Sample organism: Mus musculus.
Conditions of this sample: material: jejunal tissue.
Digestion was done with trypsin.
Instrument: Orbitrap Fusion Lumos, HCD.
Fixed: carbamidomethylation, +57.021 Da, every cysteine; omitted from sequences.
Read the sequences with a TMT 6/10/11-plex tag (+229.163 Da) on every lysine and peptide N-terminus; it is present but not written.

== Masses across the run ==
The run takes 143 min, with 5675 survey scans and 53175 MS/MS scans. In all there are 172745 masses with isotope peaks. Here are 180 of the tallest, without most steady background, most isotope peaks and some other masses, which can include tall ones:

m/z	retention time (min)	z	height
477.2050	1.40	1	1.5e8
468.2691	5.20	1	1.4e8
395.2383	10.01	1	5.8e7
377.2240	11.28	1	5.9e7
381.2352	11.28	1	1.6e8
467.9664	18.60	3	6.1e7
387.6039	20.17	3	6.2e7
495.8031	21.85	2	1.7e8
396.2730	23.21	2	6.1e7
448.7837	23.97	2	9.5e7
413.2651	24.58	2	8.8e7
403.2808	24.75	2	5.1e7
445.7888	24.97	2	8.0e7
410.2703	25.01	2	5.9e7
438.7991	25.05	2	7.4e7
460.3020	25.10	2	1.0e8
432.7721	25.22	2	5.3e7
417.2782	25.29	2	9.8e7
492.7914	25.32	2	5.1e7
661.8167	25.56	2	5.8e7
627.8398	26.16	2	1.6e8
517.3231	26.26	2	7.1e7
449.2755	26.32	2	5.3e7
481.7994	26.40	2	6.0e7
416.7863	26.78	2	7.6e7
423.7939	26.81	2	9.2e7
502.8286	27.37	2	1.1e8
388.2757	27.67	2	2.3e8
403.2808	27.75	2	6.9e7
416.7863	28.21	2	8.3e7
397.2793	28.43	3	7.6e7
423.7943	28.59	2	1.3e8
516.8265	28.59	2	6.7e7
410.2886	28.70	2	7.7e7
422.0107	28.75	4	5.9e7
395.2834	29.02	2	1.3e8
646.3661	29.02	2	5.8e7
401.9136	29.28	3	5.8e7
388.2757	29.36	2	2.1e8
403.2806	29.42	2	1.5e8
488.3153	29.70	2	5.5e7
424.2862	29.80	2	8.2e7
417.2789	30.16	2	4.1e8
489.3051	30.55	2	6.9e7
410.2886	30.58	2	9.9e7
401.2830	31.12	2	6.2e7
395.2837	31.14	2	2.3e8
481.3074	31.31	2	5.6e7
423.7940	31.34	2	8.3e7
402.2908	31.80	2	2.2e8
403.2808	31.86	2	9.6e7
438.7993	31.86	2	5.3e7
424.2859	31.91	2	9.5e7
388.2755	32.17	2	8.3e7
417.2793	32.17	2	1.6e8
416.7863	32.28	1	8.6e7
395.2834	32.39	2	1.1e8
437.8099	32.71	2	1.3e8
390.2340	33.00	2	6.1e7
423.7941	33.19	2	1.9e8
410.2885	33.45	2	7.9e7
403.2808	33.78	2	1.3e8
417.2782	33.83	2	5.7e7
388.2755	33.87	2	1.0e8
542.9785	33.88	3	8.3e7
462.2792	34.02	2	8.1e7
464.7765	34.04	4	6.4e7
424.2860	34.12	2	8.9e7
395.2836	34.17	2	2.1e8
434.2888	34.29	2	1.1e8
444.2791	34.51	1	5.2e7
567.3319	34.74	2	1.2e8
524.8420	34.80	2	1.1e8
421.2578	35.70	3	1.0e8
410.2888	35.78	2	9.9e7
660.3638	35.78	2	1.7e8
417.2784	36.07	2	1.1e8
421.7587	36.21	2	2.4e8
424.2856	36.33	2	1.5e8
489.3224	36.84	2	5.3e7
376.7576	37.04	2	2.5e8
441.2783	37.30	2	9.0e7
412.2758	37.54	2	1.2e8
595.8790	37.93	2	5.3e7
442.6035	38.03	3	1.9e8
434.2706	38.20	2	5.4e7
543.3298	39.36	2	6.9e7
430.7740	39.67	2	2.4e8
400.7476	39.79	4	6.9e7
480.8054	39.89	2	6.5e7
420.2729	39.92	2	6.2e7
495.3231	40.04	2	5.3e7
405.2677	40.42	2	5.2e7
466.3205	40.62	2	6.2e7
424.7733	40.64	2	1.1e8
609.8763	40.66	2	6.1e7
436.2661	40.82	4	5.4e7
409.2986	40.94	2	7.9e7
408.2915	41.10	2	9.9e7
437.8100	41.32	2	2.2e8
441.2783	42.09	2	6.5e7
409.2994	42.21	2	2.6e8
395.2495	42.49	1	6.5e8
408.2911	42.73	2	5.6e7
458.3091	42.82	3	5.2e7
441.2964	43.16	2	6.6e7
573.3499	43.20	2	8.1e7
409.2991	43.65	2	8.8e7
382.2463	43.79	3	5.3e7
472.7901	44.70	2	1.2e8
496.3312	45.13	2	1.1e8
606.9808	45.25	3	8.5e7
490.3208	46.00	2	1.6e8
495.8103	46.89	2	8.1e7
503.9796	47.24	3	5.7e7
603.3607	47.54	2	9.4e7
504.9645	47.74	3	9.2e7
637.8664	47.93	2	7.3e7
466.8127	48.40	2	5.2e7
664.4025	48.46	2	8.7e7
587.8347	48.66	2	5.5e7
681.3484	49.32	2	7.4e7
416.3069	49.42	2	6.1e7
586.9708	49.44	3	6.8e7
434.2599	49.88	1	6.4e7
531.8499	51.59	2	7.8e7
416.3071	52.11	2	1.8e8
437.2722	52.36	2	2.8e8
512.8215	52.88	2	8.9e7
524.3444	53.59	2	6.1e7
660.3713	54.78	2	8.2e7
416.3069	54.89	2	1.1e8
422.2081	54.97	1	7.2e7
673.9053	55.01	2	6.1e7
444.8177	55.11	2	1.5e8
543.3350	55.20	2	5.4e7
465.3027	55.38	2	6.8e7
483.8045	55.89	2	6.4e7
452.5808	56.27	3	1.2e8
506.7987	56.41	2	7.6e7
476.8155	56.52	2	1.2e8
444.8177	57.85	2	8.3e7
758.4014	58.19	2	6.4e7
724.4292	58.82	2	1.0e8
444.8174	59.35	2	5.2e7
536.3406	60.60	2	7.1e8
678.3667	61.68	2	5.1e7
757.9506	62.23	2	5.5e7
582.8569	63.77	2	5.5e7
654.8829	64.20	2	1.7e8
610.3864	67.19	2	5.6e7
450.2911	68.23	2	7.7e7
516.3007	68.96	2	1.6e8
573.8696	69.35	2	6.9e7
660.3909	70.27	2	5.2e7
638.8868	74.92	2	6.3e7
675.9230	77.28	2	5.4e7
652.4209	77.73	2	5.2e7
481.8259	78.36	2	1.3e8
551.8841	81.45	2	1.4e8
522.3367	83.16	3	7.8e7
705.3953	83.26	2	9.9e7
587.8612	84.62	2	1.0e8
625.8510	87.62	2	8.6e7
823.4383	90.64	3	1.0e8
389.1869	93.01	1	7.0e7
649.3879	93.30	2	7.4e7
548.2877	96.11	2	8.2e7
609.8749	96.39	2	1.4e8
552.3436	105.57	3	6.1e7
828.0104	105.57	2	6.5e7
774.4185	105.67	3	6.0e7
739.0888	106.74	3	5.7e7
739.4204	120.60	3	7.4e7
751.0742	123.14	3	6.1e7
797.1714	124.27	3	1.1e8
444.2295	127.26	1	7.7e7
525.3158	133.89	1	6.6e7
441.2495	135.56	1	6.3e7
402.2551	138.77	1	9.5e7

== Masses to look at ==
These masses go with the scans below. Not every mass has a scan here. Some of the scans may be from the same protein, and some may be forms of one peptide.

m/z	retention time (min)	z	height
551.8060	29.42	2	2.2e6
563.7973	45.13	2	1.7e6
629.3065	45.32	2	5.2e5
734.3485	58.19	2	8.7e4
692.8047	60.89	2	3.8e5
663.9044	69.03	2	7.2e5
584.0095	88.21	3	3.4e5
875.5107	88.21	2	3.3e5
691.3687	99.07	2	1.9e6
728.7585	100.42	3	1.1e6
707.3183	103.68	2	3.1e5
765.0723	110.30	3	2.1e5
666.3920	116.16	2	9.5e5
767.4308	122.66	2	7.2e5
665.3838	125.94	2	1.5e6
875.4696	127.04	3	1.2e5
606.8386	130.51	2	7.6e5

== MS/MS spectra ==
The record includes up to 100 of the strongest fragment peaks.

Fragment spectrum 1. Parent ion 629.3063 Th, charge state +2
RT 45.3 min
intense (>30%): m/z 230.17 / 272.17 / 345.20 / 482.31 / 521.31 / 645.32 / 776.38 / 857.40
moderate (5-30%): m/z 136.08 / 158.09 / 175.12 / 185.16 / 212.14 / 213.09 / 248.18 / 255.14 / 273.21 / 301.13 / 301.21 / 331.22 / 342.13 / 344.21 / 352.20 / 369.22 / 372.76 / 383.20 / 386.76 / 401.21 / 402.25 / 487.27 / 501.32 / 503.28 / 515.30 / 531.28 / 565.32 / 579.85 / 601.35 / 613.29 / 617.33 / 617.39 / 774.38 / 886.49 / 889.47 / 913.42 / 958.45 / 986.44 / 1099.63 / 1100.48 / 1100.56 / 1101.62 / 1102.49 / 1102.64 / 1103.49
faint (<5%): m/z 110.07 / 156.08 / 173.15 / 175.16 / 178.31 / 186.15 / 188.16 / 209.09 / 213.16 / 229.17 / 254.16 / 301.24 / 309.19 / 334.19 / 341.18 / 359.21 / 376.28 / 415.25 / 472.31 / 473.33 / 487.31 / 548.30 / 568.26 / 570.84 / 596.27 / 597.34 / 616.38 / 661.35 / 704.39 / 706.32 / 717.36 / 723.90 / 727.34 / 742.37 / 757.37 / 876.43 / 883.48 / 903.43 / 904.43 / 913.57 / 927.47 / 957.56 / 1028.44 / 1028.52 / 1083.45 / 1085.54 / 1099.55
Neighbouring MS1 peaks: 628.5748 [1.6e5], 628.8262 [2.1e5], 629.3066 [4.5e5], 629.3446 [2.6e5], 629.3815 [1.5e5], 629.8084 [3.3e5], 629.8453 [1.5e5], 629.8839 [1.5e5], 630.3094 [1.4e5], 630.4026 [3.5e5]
What each peak is: y1-NH3 158.09, y1 175.12, cleaved tag 230.17, y2-H2O 254.16, y2-NH3 255.14, y2 272.17, internal PDE 342.13, b1 345.20, y3-H2O 383.20, y3 401.21, a2 503.28, b2 531.28, y5-NH3 596.27, y5 613.29, a3 617.33, b3 645.32, y6 727.34, b4 742.37, b5 857.40, y7 913.42, a6 958.45, b6 986.44
Suggested sequence: DWNPDEPR
Reliability: secure
Close rivals: n/a
From: Cytochrome P450 2J5 (Cyp2j5, O54749) (or a close relative)
Probably mixed in: TAVCDIPPR [z=2] - y3 369.22, b2 402.25, y4 482.31, b3 501.32, b4 661.35, y6 757.37, b5 776.38, b6 889.47, y8 927.47

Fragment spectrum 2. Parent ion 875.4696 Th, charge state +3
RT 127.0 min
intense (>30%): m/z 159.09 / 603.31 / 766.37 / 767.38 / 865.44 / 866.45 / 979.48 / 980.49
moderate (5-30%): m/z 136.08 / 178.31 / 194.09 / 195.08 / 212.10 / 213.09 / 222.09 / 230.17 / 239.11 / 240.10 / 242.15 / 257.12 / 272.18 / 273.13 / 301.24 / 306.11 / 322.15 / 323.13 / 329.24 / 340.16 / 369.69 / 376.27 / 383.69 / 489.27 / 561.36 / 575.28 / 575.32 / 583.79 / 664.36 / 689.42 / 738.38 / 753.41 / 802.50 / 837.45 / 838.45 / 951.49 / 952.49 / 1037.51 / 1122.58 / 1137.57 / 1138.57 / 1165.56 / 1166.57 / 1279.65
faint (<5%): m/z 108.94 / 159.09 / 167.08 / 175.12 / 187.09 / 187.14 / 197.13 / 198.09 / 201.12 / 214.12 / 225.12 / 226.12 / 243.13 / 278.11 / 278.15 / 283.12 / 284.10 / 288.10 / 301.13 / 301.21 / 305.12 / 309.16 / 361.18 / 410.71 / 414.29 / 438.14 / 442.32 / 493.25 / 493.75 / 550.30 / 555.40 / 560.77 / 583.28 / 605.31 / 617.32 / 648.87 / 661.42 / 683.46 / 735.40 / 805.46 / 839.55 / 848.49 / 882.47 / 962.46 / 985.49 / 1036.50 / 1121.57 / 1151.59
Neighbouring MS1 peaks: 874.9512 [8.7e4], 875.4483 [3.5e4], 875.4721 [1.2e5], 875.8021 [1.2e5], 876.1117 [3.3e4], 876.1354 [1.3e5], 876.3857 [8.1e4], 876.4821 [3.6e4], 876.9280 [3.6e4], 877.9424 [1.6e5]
What each peak is: imm W 159.09, cleaved tag 230.17, b1 301.21, y1 376.27, b2 414.29, y6 2+ 489.27, b3 561.36, a4 661.42, y3 664.36, b4 689.42, y4 735.40, b5 802.50, y5 848.49
Suggested sequence: ALFQIPQTWFDAELACQK
Reliability: favoured
Close rivals: n/a
From: Regenerating islet-derived protein 3-beta (Reg3b, P35230), if the peptide is right

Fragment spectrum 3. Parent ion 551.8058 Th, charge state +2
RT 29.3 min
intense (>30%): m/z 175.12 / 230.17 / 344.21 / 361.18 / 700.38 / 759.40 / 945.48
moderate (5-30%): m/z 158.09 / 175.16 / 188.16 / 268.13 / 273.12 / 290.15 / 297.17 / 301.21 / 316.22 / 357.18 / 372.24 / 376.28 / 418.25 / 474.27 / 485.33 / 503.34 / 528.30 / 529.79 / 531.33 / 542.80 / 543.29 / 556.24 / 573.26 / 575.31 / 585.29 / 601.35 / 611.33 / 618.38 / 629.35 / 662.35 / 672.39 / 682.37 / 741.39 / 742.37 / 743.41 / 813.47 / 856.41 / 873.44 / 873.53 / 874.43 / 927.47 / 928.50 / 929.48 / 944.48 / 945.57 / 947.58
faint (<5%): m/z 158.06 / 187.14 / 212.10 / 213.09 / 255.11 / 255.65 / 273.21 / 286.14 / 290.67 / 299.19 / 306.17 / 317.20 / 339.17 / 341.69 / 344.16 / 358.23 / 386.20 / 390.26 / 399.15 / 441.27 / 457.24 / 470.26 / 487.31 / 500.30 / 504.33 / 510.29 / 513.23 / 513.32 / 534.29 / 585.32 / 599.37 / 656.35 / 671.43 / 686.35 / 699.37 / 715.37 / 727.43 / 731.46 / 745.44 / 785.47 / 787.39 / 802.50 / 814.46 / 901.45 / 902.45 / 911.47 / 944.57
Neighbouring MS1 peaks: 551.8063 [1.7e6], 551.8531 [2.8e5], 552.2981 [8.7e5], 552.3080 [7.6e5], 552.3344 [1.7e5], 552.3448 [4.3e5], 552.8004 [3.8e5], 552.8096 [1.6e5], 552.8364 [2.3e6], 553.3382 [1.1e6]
What each peak is: y1-NH3 158.09, y1 175.12, cleaved tag 230.17, internal PST-H2O 268.13, y2-NH3 273.12, internal PST 286.14, y2 290.15, a1 316.22, b1 344.21, internal PSTA 357.18, y3-NH3 386.20, b2 441.27, y4-NH3 457.24, internal PSTAL 470.26, y4 474.27, a3 500.30, b3-H2O 510.29, b3 528.30, precursor-H2O 2+ 542.80, precursor-NH3 2+ 543.29, y5 575.31, internal PSTALD 585.29, a4 601.35, b4-H2O 611.33, b4 629.35, y6 662.35, a5 672.39, b5-H2O 682.37, b5 700.38, y7-H2O 741.39, y7-NH3 742.37, y7 759.40, a6 785.47, b6 813.47, b7-NH3 911.47, b7 928.50
Suggested sequence: NPSTALDR
Reliability: secure
Close rivals: n/a
From: Regenerating islet-derived protein 3-beta (Reg3b, P35230)
Probably mixed in: STLPDADR [z=2] - y3 361.18, b2 418.25, b3 531.33, y5 573.26, y6 686.35, b5 743.41, y7 787.39, b7 929.48

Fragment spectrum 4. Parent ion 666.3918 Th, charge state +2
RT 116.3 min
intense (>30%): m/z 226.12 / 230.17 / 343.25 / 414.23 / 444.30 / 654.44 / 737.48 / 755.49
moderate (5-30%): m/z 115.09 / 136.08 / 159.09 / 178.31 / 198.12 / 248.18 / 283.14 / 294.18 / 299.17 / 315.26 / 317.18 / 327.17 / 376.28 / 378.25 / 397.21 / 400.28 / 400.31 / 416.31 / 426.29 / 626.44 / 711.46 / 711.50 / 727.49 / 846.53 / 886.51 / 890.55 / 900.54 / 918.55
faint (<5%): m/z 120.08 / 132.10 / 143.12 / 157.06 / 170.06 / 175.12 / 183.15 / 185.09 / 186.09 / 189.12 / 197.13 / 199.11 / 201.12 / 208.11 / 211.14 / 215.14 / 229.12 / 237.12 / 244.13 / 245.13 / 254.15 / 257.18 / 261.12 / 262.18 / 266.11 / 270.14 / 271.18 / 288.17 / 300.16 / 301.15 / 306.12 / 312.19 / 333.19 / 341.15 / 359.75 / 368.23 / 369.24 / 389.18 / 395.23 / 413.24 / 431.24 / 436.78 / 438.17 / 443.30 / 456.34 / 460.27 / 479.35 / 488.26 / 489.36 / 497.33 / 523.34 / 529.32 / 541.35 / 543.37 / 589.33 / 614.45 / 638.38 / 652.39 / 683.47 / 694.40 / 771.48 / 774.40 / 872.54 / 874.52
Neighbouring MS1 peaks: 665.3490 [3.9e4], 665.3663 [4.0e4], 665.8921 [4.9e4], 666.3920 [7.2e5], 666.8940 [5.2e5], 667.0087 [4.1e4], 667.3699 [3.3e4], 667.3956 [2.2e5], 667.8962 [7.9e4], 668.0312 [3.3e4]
What each peak is: y1 132.10, imm Y 136.08, internal PI-CO 183.15, internal QG 186.09, y2 189.12, internal IT-H2O 197.13, internal PQ-CO 198.12, internal TP 199.11, internal PI 211.14, internal IT 215.14, internal PQ 226.12, cleaved tag 230.17, internal YP 261.12, internal PQG 283.14, internal TPI-H2O 294.18, y3-H2O 299.17, y3-NH3 300.16, internal TPI 312.19, a1 315.26, y3 317.18, b1 343.25, internal YPQ 389.18, y4-NH3 397.21, internal TPIT 413.24, y4 414.23, a2 416.31, b2-H2O 426.29, b2 444.30, b3-H2O 523.34, b3 541.35, a4 626.44, b4 654.44, a5 727.49, b5-H2O 737.48, b5 755.49, y7-NH3 774.40, a6 890.55, b6-H2O 900.54, b6 918.55
Suggested sequence: LTPITYPQGL
Reliability: secure
Close rivals: n/a
From: Ras-related C3 botulinum toxin substrate 1 (Rac1, P63001)

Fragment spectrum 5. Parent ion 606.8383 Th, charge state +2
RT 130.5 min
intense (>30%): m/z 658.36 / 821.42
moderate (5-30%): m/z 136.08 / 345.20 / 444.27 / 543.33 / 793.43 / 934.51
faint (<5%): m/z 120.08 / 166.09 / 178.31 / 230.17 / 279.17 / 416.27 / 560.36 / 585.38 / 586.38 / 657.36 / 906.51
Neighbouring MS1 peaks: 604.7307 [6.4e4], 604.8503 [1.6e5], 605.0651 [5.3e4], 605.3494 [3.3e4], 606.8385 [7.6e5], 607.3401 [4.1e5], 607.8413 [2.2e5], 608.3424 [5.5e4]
What each peak is: imm F 120.08, imm Y 136.08, y1 166.09, cleaved tag 230.17, y2 279.17, b1 345.20, a2 416.27, b2 444.27, b3 543.33, b4 658.36, a5 793.43, b5 821.42, a6 906.51, b6 934.51
Suggested sequence: DVVDYIIF
Reliability: secure
Close rivals: n/a
From: Trifunctional enzyme subunit beta, mitochondrial (Hadhb, Q99JY0)

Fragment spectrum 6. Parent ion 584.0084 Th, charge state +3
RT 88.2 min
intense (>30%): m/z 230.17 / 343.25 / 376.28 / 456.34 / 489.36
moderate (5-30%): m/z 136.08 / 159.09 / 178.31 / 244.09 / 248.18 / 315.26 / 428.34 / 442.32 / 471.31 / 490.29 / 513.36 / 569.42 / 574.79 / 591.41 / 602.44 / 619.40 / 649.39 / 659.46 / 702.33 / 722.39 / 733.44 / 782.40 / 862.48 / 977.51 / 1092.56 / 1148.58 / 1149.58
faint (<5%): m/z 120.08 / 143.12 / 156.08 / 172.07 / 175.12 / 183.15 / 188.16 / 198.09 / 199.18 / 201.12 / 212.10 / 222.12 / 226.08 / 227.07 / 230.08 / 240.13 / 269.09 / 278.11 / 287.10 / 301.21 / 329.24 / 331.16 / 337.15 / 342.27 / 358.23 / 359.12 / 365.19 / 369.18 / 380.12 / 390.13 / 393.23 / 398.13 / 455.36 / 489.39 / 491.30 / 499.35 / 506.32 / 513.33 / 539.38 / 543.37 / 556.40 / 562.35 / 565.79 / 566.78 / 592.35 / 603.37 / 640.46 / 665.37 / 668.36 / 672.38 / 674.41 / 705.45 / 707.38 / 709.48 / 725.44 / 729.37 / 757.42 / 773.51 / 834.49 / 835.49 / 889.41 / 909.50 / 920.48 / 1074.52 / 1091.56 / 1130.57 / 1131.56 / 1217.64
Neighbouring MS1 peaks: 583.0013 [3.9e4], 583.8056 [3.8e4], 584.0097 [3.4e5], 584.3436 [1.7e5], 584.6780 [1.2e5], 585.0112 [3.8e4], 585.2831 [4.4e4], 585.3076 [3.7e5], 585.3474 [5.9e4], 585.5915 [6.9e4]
What each peak is: imm Y 136.08, internal NG 172.07, internal NE-H2O 226.08, internal DN 230.08, cleaved tag 230.17, internal NE 244.09, internal YN 278.11, internal DNG 287.10, a1 315.26, b1 343.25, internal NED 359.12, y1 376.28, a2 428.34, b2 456.34, y2 489.36, a3 591.41, y3 602.44, b3 619.40, y4 659.46, a4 705.45, b4 733.44, y5 773.51, a5 834.49, b5 862.48, b6 977.51, b7-NH3 1074.52, b7 1091.56, b7 isotope 1092.56, b8-H2O 1130.57, b8-NH3 1131.56, b8 1148.58, b8 isotope 1149.58
Suggested sequence: IIYNEDNGIIK
Reliability: secure
Close rivals: n/a
From: Large ribosomal subunit protein uL4 (Rpl4, Q9D8E6)

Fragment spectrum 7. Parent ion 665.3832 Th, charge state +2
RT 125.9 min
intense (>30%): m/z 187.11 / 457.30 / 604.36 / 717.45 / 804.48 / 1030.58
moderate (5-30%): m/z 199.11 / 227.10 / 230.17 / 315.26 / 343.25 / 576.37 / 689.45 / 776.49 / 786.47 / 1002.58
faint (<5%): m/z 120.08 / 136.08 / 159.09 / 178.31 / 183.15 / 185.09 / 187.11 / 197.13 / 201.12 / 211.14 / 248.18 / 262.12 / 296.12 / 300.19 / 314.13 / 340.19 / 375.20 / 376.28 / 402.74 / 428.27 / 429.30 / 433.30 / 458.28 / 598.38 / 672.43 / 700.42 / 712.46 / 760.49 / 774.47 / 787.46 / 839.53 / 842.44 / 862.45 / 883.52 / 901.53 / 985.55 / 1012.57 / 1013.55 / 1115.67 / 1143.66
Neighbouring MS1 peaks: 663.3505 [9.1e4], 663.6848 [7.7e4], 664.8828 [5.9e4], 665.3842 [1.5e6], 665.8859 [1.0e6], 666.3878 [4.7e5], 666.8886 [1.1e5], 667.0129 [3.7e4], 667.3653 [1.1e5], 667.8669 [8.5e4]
What each peak is: imm F 120.08, internal LP-CO 183.15, internal SP 185.09, y2 187.11, internal PE-CO 199.11, internal LS 201.12, internal LP 211.14, internal PE 227.10, cleaved tag 230.17, internal NF 262.12, internal SPE-H2O 296.12, y3 300.19, internal SPE 314.13, a1 315.26, internal PEL 340.19, b1 343.25, internal NFL 375.20, a2 429.30, b2 457.30, a3 576.37, b3 604.36, a4 689.45, b4-NH3 700.42, b4 717.45, a5 776.49, b5-H2O 786.47, b5-NH3 787.46, b5 804.48, b6-H2O 883.52, b6 901.53, a7 1002.58, b7-H2O 1012.57, b7-NH3 1013.55, b7 1030.58, a8 1115.67, b8 1143.66
Suggested sequence: LNFLSPELPA
Reliability: secure
Close rivals: n/a
From: Trifunctional enzyme subunit beta, mitochondrial (Hadhb, Q99JY0)

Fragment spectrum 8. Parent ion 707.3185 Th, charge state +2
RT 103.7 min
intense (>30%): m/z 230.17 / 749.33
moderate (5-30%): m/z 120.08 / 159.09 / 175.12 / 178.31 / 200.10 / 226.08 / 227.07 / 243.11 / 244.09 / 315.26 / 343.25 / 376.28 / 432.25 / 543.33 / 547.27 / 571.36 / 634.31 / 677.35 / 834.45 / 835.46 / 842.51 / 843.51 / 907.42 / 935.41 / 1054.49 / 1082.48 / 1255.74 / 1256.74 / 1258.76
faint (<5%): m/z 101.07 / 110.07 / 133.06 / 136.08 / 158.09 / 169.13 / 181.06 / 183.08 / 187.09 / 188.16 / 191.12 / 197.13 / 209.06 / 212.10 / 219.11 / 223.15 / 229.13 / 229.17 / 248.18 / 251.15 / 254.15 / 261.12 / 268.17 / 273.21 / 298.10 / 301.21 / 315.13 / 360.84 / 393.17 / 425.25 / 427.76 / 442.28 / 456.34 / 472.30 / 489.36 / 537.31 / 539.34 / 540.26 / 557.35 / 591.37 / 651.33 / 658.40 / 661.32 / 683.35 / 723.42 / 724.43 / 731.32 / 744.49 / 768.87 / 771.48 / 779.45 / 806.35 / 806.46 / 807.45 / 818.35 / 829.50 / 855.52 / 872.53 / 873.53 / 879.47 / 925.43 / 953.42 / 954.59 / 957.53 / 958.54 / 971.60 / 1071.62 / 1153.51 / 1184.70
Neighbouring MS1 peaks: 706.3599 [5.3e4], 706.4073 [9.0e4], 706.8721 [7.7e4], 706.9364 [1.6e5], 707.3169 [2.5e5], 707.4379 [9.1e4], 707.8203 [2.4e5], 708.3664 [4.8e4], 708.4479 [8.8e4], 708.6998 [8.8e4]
What each peak is: imm Q 101.07, imm F 120.08, y1 133.06, imm W 159.09, cleaved tag 230.17, y2-H2O 243.11, y2-NH3 244.09, y2 261.12, a1 273.21, b1 301.21, y3-NH3 315.13, b2 432.25, b3 547.27, b4 634.31, b5-H2O 731.32, b5 749.33, a6 907.42, b6 935.41, a7 1054.49, b7 1082.48, b8 1153.51
Suggested sequence: AMDSDWFAQN
Reliability: secure
Close rivals: n/a
From: Trifunctional enzyme subunit beta, mitochondrial (Hadhb, Q99JY0)

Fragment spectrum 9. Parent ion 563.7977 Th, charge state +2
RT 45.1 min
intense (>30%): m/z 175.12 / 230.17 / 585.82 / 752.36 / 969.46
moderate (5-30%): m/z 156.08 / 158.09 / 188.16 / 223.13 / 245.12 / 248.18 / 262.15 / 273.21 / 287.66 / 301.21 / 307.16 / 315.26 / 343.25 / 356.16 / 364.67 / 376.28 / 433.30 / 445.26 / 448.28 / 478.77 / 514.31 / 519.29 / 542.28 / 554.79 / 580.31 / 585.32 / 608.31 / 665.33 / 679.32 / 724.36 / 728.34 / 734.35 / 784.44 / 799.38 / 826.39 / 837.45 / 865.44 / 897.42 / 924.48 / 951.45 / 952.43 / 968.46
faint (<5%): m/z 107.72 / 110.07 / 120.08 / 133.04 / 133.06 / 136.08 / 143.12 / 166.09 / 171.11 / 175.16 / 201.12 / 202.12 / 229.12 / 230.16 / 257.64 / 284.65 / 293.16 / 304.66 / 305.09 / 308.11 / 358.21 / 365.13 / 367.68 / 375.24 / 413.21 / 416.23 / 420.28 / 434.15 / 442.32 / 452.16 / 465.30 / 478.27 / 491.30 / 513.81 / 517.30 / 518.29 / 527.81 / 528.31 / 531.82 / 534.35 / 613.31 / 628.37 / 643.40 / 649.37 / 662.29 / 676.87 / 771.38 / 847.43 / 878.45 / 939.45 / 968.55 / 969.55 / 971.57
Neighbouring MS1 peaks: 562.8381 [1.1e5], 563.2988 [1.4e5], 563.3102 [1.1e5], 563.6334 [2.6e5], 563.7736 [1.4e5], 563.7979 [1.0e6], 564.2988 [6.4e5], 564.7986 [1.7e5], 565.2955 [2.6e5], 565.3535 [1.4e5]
What each peak is: imm F 120.08, imm C(cam) 133.04, y1-NH3 158.09, y1 175.12, cleaved tag 230.17, y2-NH3 245.12, y2 262.15, a1 273.21, b1 301.21, internal CGS 305.09, y3-NH3 358.21, internal FCG 365.13, y3 375.24, a2 420.28, b2 448.28, internal FCGS 452.16, y5 519.29, precursor-H2O 2+ 554.79, a3 580.31, b3 608.31, y6-NH3 662.29, b4 665.33, y6 679.32, a5 724.36, b5-H2O 734.35, b5 752.36, y7 826.39, a6 837.45, b6-H2O 847.43, b6 865.44
Suggested sequence: AFCGSLSR
Reliability: secure
Close rivals: n/a
From: Regenerating islet-derived protein 3-beta (Reg3b, P35230)

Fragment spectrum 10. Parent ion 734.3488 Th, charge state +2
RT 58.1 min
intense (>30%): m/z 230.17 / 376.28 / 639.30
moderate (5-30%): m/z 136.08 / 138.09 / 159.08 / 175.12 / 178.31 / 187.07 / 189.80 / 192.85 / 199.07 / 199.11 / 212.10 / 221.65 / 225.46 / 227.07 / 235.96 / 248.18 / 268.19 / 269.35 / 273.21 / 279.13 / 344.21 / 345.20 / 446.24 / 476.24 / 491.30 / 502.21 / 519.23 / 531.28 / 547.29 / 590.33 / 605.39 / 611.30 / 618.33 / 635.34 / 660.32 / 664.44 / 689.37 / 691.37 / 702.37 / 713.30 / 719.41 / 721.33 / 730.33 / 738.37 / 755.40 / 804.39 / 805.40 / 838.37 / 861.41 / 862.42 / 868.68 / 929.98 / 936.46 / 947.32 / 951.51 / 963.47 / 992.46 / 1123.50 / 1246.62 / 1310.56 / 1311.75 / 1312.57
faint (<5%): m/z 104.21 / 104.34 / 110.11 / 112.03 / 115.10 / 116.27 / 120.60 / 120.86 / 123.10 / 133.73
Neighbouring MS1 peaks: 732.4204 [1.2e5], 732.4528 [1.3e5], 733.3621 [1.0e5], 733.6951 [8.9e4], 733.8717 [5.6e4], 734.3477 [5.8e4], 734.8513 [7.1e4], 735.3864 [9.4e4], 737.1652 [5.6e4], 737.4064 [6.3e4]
What each peak is: imm Y 136.08, y1 175.12, cleaved tag 230.17, b1 345.20, b2 476.24, y4-NH3 502.21, y4 519.23, a3 611.30, b3 639.30, y6-NH3 713.30, y6 730.33, b4 738.37, y8 992.46, y9 1123.50
Suggested sequence: DMYVPNPSCR
Reliability: secure
Close rivals: n/a
From: E3 ubiquitin-protein ligase HECTD3 (Hectd3, Q3U487)

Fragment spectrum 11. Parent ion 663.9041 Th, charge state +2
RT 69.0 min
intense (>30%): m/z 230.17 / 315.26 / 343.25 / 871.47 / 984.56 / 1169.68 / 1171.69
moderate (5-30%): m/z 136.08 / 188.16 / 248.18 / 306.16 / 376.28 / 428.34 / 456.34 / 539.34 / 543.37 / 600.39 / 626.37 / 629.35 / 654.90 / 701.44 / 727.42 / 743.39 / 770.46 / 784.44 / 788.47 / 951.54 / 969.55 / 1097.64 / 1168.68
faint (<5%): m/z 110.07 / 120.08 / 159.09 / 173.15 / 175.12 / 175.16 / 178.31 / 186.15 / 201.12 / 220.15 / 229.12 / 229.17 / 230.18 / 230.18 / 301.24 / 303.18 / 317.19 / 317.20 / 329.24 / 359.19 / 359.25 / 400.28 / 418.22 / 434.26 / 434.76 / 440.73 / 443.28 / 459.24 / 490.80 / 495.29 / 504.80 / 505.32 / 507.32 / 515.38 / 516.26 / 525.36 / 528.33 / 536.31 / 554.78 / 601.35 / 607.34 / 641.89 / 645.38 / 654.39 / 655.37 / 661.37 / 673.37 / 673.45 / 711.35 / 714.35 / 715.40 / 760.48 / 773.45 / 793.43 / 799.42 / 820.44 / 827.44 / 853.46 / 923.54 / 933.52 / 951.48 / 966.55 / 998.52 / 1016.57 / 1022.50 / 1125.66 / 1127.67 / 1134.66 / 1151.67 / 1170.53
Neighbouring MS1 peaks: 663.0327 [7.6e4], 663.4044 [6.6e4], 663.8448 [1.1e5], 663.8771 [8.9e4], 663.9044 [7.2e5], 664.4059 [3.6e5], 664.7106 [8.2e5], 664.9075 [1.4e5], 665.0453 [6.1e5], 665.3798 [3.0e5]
What each peak is: imm Y 136.08, internal LS 201.12, cleaved tag 230.17, a1 315.26, b1 343.25, internal LSGT 359.19, y1-NH3 359.25, y1 376.28, a2 428.34, b2 456.34, a3 515.38, b3-H2O 525.36, y2 539.34, b3 543.37, b4 600.39, y3 626.37, precursor-H2O 2+ 654.90, a5 673.45, b5 701.44, y4 727.42, a6 760.48, b6-H2O 770.46, y5 784.44, b6 788.47, y6-H2O 853.46, y6 871.47, a7 923.54, b7-H2O 933.52, b7 951.54, y7-H2O 966.55, y7 984.56
Suggested sequence: LLSGTSYK
Reliability: secure
Close rivals: n/a
From: Trifunctional enzyme subunit beta, mitochondrial (Hadhb, Q99JY0)

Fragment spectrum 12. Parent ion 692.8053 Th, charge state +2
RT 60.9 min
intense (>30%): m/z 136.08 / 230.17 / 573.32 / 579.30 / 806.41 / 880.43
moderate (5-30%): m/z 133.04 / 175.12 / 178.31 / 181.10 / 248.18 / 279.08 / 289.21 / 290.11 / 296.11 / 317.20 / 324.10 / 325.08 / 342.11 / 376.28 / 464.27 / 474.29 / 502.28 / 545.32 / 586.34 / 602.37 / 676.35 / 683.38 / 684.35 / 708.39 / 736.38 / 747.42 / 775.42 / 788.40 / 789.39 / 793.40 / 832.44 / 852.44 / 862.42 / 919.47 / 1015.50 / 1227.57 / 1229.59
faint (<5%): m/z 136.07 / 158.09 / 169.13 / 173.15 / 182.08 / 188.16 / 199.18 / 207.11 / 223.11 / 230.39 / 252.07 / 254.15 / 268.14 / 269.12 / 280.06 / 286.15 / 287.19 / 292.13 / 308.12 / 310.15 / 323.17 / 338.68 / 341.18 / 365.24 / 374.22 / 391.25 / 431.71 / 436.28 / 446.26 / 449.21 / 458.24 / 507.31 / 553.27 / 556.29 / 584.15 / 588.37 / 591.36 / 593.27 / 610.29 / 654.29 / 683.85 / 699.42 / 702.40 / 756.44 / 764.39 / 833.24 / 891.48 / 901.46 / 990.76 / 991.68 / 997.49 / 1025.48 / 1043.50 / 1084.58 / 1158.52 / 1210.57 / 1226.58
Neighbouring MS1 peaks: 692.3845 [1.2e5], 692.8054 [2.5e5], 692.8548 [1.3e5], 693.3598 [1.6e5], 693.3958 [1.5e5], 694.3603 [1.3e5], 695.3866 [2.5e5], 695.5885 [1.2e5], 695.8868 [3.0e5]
What each peak is: imm C(cam) 133.04, imm Y 136.08, y1 182.08, cleaved tag 230.17, b1 287.19, internal YGS-H2O 290.11, internal AYG 292.13, internal YGS 308.12, y2-H2O 324.10, y2 342.11, b2 374.22, a3 474.29, b3 502.28, a4 545.32, b4-NH3 556.29, b4 573.32, a5 708.39, b5 736.38, b6 793.40, a7 852.44, b7-H2O 862.42, b7 880.43, a8 1015.50, b8-H2O 1025.48, b8 1043.50
Suggested sequence: GSQAYGSYCY
Reliability: secure
Close rivals: n/a
From: Regenerating islet-derived protein 3-beta (Reg3b, P35230)

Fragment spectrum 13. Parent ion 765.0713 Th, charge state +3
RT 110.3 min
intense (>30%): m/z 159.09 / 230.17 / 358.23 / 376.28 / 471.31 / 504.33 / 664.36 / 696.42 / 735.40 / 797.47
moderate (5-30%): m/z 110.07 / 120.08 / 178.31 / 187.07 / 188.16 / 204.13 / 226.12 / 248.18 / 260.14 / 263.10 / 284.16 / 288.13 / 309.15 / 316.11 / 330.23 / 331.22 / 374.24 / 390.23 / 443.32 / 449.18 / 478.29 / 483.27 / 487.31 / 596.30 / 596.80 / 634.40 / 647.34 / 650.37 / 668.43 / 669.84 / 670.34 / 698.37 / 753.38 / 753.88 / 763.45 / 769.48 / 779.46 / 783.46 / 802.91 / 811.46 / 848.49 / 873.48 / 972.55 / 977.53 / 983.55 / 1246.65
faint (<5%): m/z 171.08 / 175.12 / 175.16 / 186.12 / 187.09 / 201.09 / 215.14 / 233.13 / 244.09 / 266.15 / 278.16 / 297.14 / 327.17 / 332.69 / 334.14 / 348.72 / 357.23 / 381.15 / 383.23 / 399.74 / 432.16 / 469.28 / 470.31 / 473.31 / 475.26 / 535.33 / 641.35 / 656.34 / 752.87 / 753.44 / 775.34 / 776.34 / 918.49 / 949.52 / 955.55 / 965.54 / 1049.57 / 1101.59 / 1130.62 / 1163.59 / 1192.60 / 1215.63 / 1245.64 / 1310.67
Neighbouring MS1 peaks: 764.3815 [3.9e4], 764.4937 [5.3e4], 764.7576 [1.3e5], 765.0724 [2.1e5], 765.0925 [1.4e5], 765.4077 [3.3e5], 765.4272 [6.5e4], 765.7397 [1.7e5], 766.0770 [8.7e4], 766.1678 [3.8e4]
What each peak is: imm F 120.08, imm W 159.09, internal DA 187.07, internal AE 201.09, internal PQ 226.12, cleaved tag 230.17, internal TW-CO 260.14, internal FD 263.10, internal TW 288.13, internal PQT-H2O 309.15, internal DAE 316.11, internal PQT 327.17, a1 330.23, y3 2+ 332.69, internal FDA 334.14, b1 358.23, y1 376.28, a2 443.32, internal WFD 449.18, b2 471.31, y2-NH3 487.31, y2 504.33, y3-NH3 647.34, y3 664.36, a4 668.43, b4 696.42, y4 735.40, a5 769.48, internal PQTWFD 775.34, b5-H2O 779.46, b5 797.47, y5 848.49, a6 955.55, b6-H2O 965.54, y6 977.53, b6 983.55, b7 1130.62, y8 1163.59, b8 1245.64, b8 isotope 1246.65, y9 1310.67
Suggested sequence: QIPQTWFDAELACQK
Reliability: secure
Close rivals: n/a
From: Regenerating islet-derived protein 3-beta (Reg3b, P35230)

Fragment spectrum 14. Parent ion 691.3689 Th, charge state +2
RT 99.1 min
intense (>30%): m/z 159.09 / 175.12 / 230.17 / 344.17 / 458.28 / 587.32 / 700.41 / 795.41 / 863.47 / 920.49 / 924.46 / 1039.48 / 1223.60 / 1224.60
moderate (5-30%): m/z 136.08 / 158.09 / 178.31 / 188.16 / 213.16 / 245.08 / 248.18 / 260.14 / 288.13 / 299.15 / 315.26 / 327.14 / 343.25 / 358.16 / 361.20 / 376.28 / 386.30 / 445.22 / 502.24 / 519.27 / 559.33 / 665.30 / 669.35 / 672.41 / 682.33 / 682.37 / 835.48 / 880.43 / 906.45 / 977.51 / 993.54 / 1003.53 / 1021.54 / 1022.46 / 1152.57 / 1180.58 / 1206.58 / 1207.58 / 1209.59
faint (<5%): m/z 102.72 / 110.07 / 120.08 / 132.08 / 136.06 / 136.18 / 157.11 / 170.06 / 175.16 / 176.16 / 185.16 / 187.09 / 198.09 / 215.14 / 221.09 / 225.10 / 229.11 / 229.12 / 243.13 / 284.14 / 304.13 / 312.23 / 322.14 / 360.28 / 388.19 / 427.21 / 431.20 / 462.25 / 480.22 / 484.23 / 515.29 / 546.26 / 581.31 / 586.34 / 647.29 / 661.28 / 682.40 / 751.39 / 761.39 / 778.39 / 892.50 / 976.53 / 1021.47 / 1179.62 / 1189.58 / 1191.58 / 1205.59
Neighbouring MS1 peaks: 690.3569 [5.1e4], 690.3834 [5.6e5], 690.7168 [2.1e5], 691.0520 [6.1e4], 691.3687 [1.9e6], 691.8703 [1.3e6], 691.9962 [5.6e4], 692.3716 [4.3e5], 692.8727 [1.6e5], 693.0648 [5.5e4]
What each peak is: imm Y 136.08, y1-H2O 157.11, y1-NH3 158.09, imm W 159.09, y1 175.12, internal EL-CO 215.14, internal YG 221.09, cleaved tag 230.17, internal EL 243.13, internal DE 245.08, y4 2+ 260.14, internal TW 288.13, internal YGT-H2O 304.13, a1 315.26, internal YGT 322.14, b1 343.25, y2-NH3 344.17, internal DEL 358.16, y2 361.20, y3-NH3 445.22, b2 458.28, y3 462.25, y4-NH3 502.24, y4 519.27, a3 559.33, b3 587.32, y5-NH3 665.30, a4 672.41, y5 682.33, precursor-H2O 2+ 682.37, b4-H2O 682.40, b4 700.41, y6-NH3 778.39, y6 795.41, a5 835.48, b5 863.47, a6 892.50, y7-H2O 906.45, b6 920.49, y7 924.46, a7 993.54, b7-H2O 1003.53, y8-H2O 1021.47, b7 1021.54, y8-NH3 1022.46, y8 1039.48
Suggested sequence: LDELYGTWR
Reliability: secure
Close rivals: n/a
From: Large ribosomal subunit protein uL4 (Rpl4, Q9D8E6)

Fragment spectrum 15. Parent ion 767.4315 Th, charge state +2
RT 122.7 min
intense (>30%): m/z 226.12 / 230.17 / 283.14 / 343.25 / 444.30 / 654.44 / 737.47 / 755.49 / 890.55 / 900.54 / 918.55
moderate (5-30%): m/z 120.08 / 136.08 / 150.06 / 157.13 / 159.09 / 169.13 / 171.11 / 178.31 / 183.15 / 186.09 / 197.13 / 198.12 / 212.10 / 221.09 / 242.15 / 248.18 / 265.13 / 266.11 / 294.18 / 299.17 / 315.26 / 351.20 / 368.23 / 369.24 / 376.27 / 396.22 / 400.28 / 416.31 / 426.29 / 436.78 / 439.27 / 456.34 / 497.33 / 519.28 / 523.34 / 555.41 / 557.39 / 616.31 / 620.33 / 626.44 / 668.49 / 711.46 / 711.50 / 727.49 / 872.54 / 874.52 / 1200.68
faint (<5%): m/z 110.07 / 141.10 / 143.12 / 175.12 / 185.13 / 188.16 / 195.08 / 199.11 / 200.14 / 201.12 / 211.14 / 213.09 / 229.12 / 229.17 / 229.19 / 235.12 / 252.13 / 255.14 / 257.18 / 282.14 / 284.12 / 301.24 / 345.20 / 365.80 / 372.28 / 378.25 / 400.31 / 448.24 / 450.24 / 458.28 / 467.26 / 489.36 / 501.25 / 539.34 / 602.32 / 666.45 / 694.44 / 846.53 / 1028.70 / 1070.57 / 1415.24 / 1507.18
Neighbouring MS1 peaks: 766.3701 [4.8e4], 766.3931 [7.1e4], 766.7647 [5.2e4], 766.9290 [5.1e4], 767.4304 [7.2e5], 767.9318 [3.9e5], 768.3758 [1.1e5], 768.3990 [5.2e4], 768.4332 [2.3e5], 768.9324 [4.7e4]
Relative to scan 4, this peptide measures about 202.08 Da heavier. Recurring here: that scan's b1, b2, b4, b5 and b6. Shifted by that mass: that scan's y4 to 616.31 (y6 here).
What each peak is: imm Y 136.08, internal GL-CO 143.12, y1 150.06, internal LA-CO 157.13, internal GL 171.11, internal PI-CO 183.15, internal LA 185.13, internal QG 186.09, internal PQ-CO 198.12, internal TP 199.11, internal PI 211.14, y2 221.09, internal PQ 226.12, cleaved tag 230.17, internal GLA 242.15, internal PQG 283.14, internal QGL 299.17, a1 315.26, b1 343.25, internal PQGL 396.22, a2 416.31, b2-H2O 426.29, b2 444.30, internal PQGLA 467.26, b3-H2O 523.34, y6 616.31, a4 626.44, b4 654.44, a5 727.49, b5-H2O 737.47, b5 755.49, a6 890.55, b6-H2O 900.54, b6 918.55, b9 1200.68
Suggested sequence: LTPITYPQGLAM
Reliability: secure
Close rivals: n/a
From: Ras-related C3 botulinum toxin substrate 1 (Rac1, P63001)

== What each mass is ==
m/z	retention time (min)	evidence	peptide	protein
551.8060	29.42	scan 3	NPSTALDR	Reg3b
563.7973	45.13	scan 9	AFCGSLSR	Reg3b
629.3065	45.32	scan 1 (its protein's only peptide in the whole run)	DWNPDEPR	Cyp2j5 (or a close relative) (rests on one peptide)
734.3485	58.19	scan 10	DMYVPNPSCR	Hectd3
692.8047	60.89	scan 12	GSQAYGSYCY	Reg3b
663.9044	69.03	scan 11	LLSGTSYK	Hadhb
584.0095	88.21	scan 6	IIYNEDNGIIK	Rpl4
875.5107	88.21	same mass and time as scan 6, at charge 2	IIYNEDNGIIK	Rpl4
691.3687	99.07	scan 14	LDELYGTWR	Rpl4
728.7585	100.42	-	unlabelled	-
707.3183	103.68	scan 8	AMDSDWFAQN	Hadhb
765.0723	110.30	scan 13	QIPQTWFDAELACQK	Reg3b
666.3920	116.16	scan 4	LTPITYPQGL	Rac1
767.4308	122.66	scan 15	LTPITYPQGLAM	Rac1
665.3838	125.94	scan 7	LNFLSPELPA	Hadhb
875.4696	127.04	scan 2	ALFQIPQTWFDAELACQK (uncertain)	Reg3b, if the peptide is right
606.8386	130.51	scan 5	DVVDYIIF	Hadhb

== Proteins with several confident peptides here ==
- Scans 3, 9, 12 and 13: 4 peptides of Regenerating islet-derived protein 3-beta (Reg3b, P35230). These scans cover residues 43-52, 56-70 and 136-151 of its 175 residues. Scan 2 may belong here too.
- Scans 4 and 15: 2 peptides of Ras-related C3 botulinum toxin substrate 1 (Rac1, P63001). These scans cover residues 134-145 of its 192 residues.
- Scans 5, 7, 8 and 11: 4 peptides of Trifunctional enzyme subunit beta, mitochondrial (Hadhb, Q99JY0). These scans cover residues 66-73, 97-104, 205-214 and 393-402 of its 475 residues.
- Scans 6 and 14: 2 peptides of Large ribosomal subunit protein uL4 (Rpl4, Q9D8E6). These scans cover residues 209-219 and 260-268 of its 419 residues.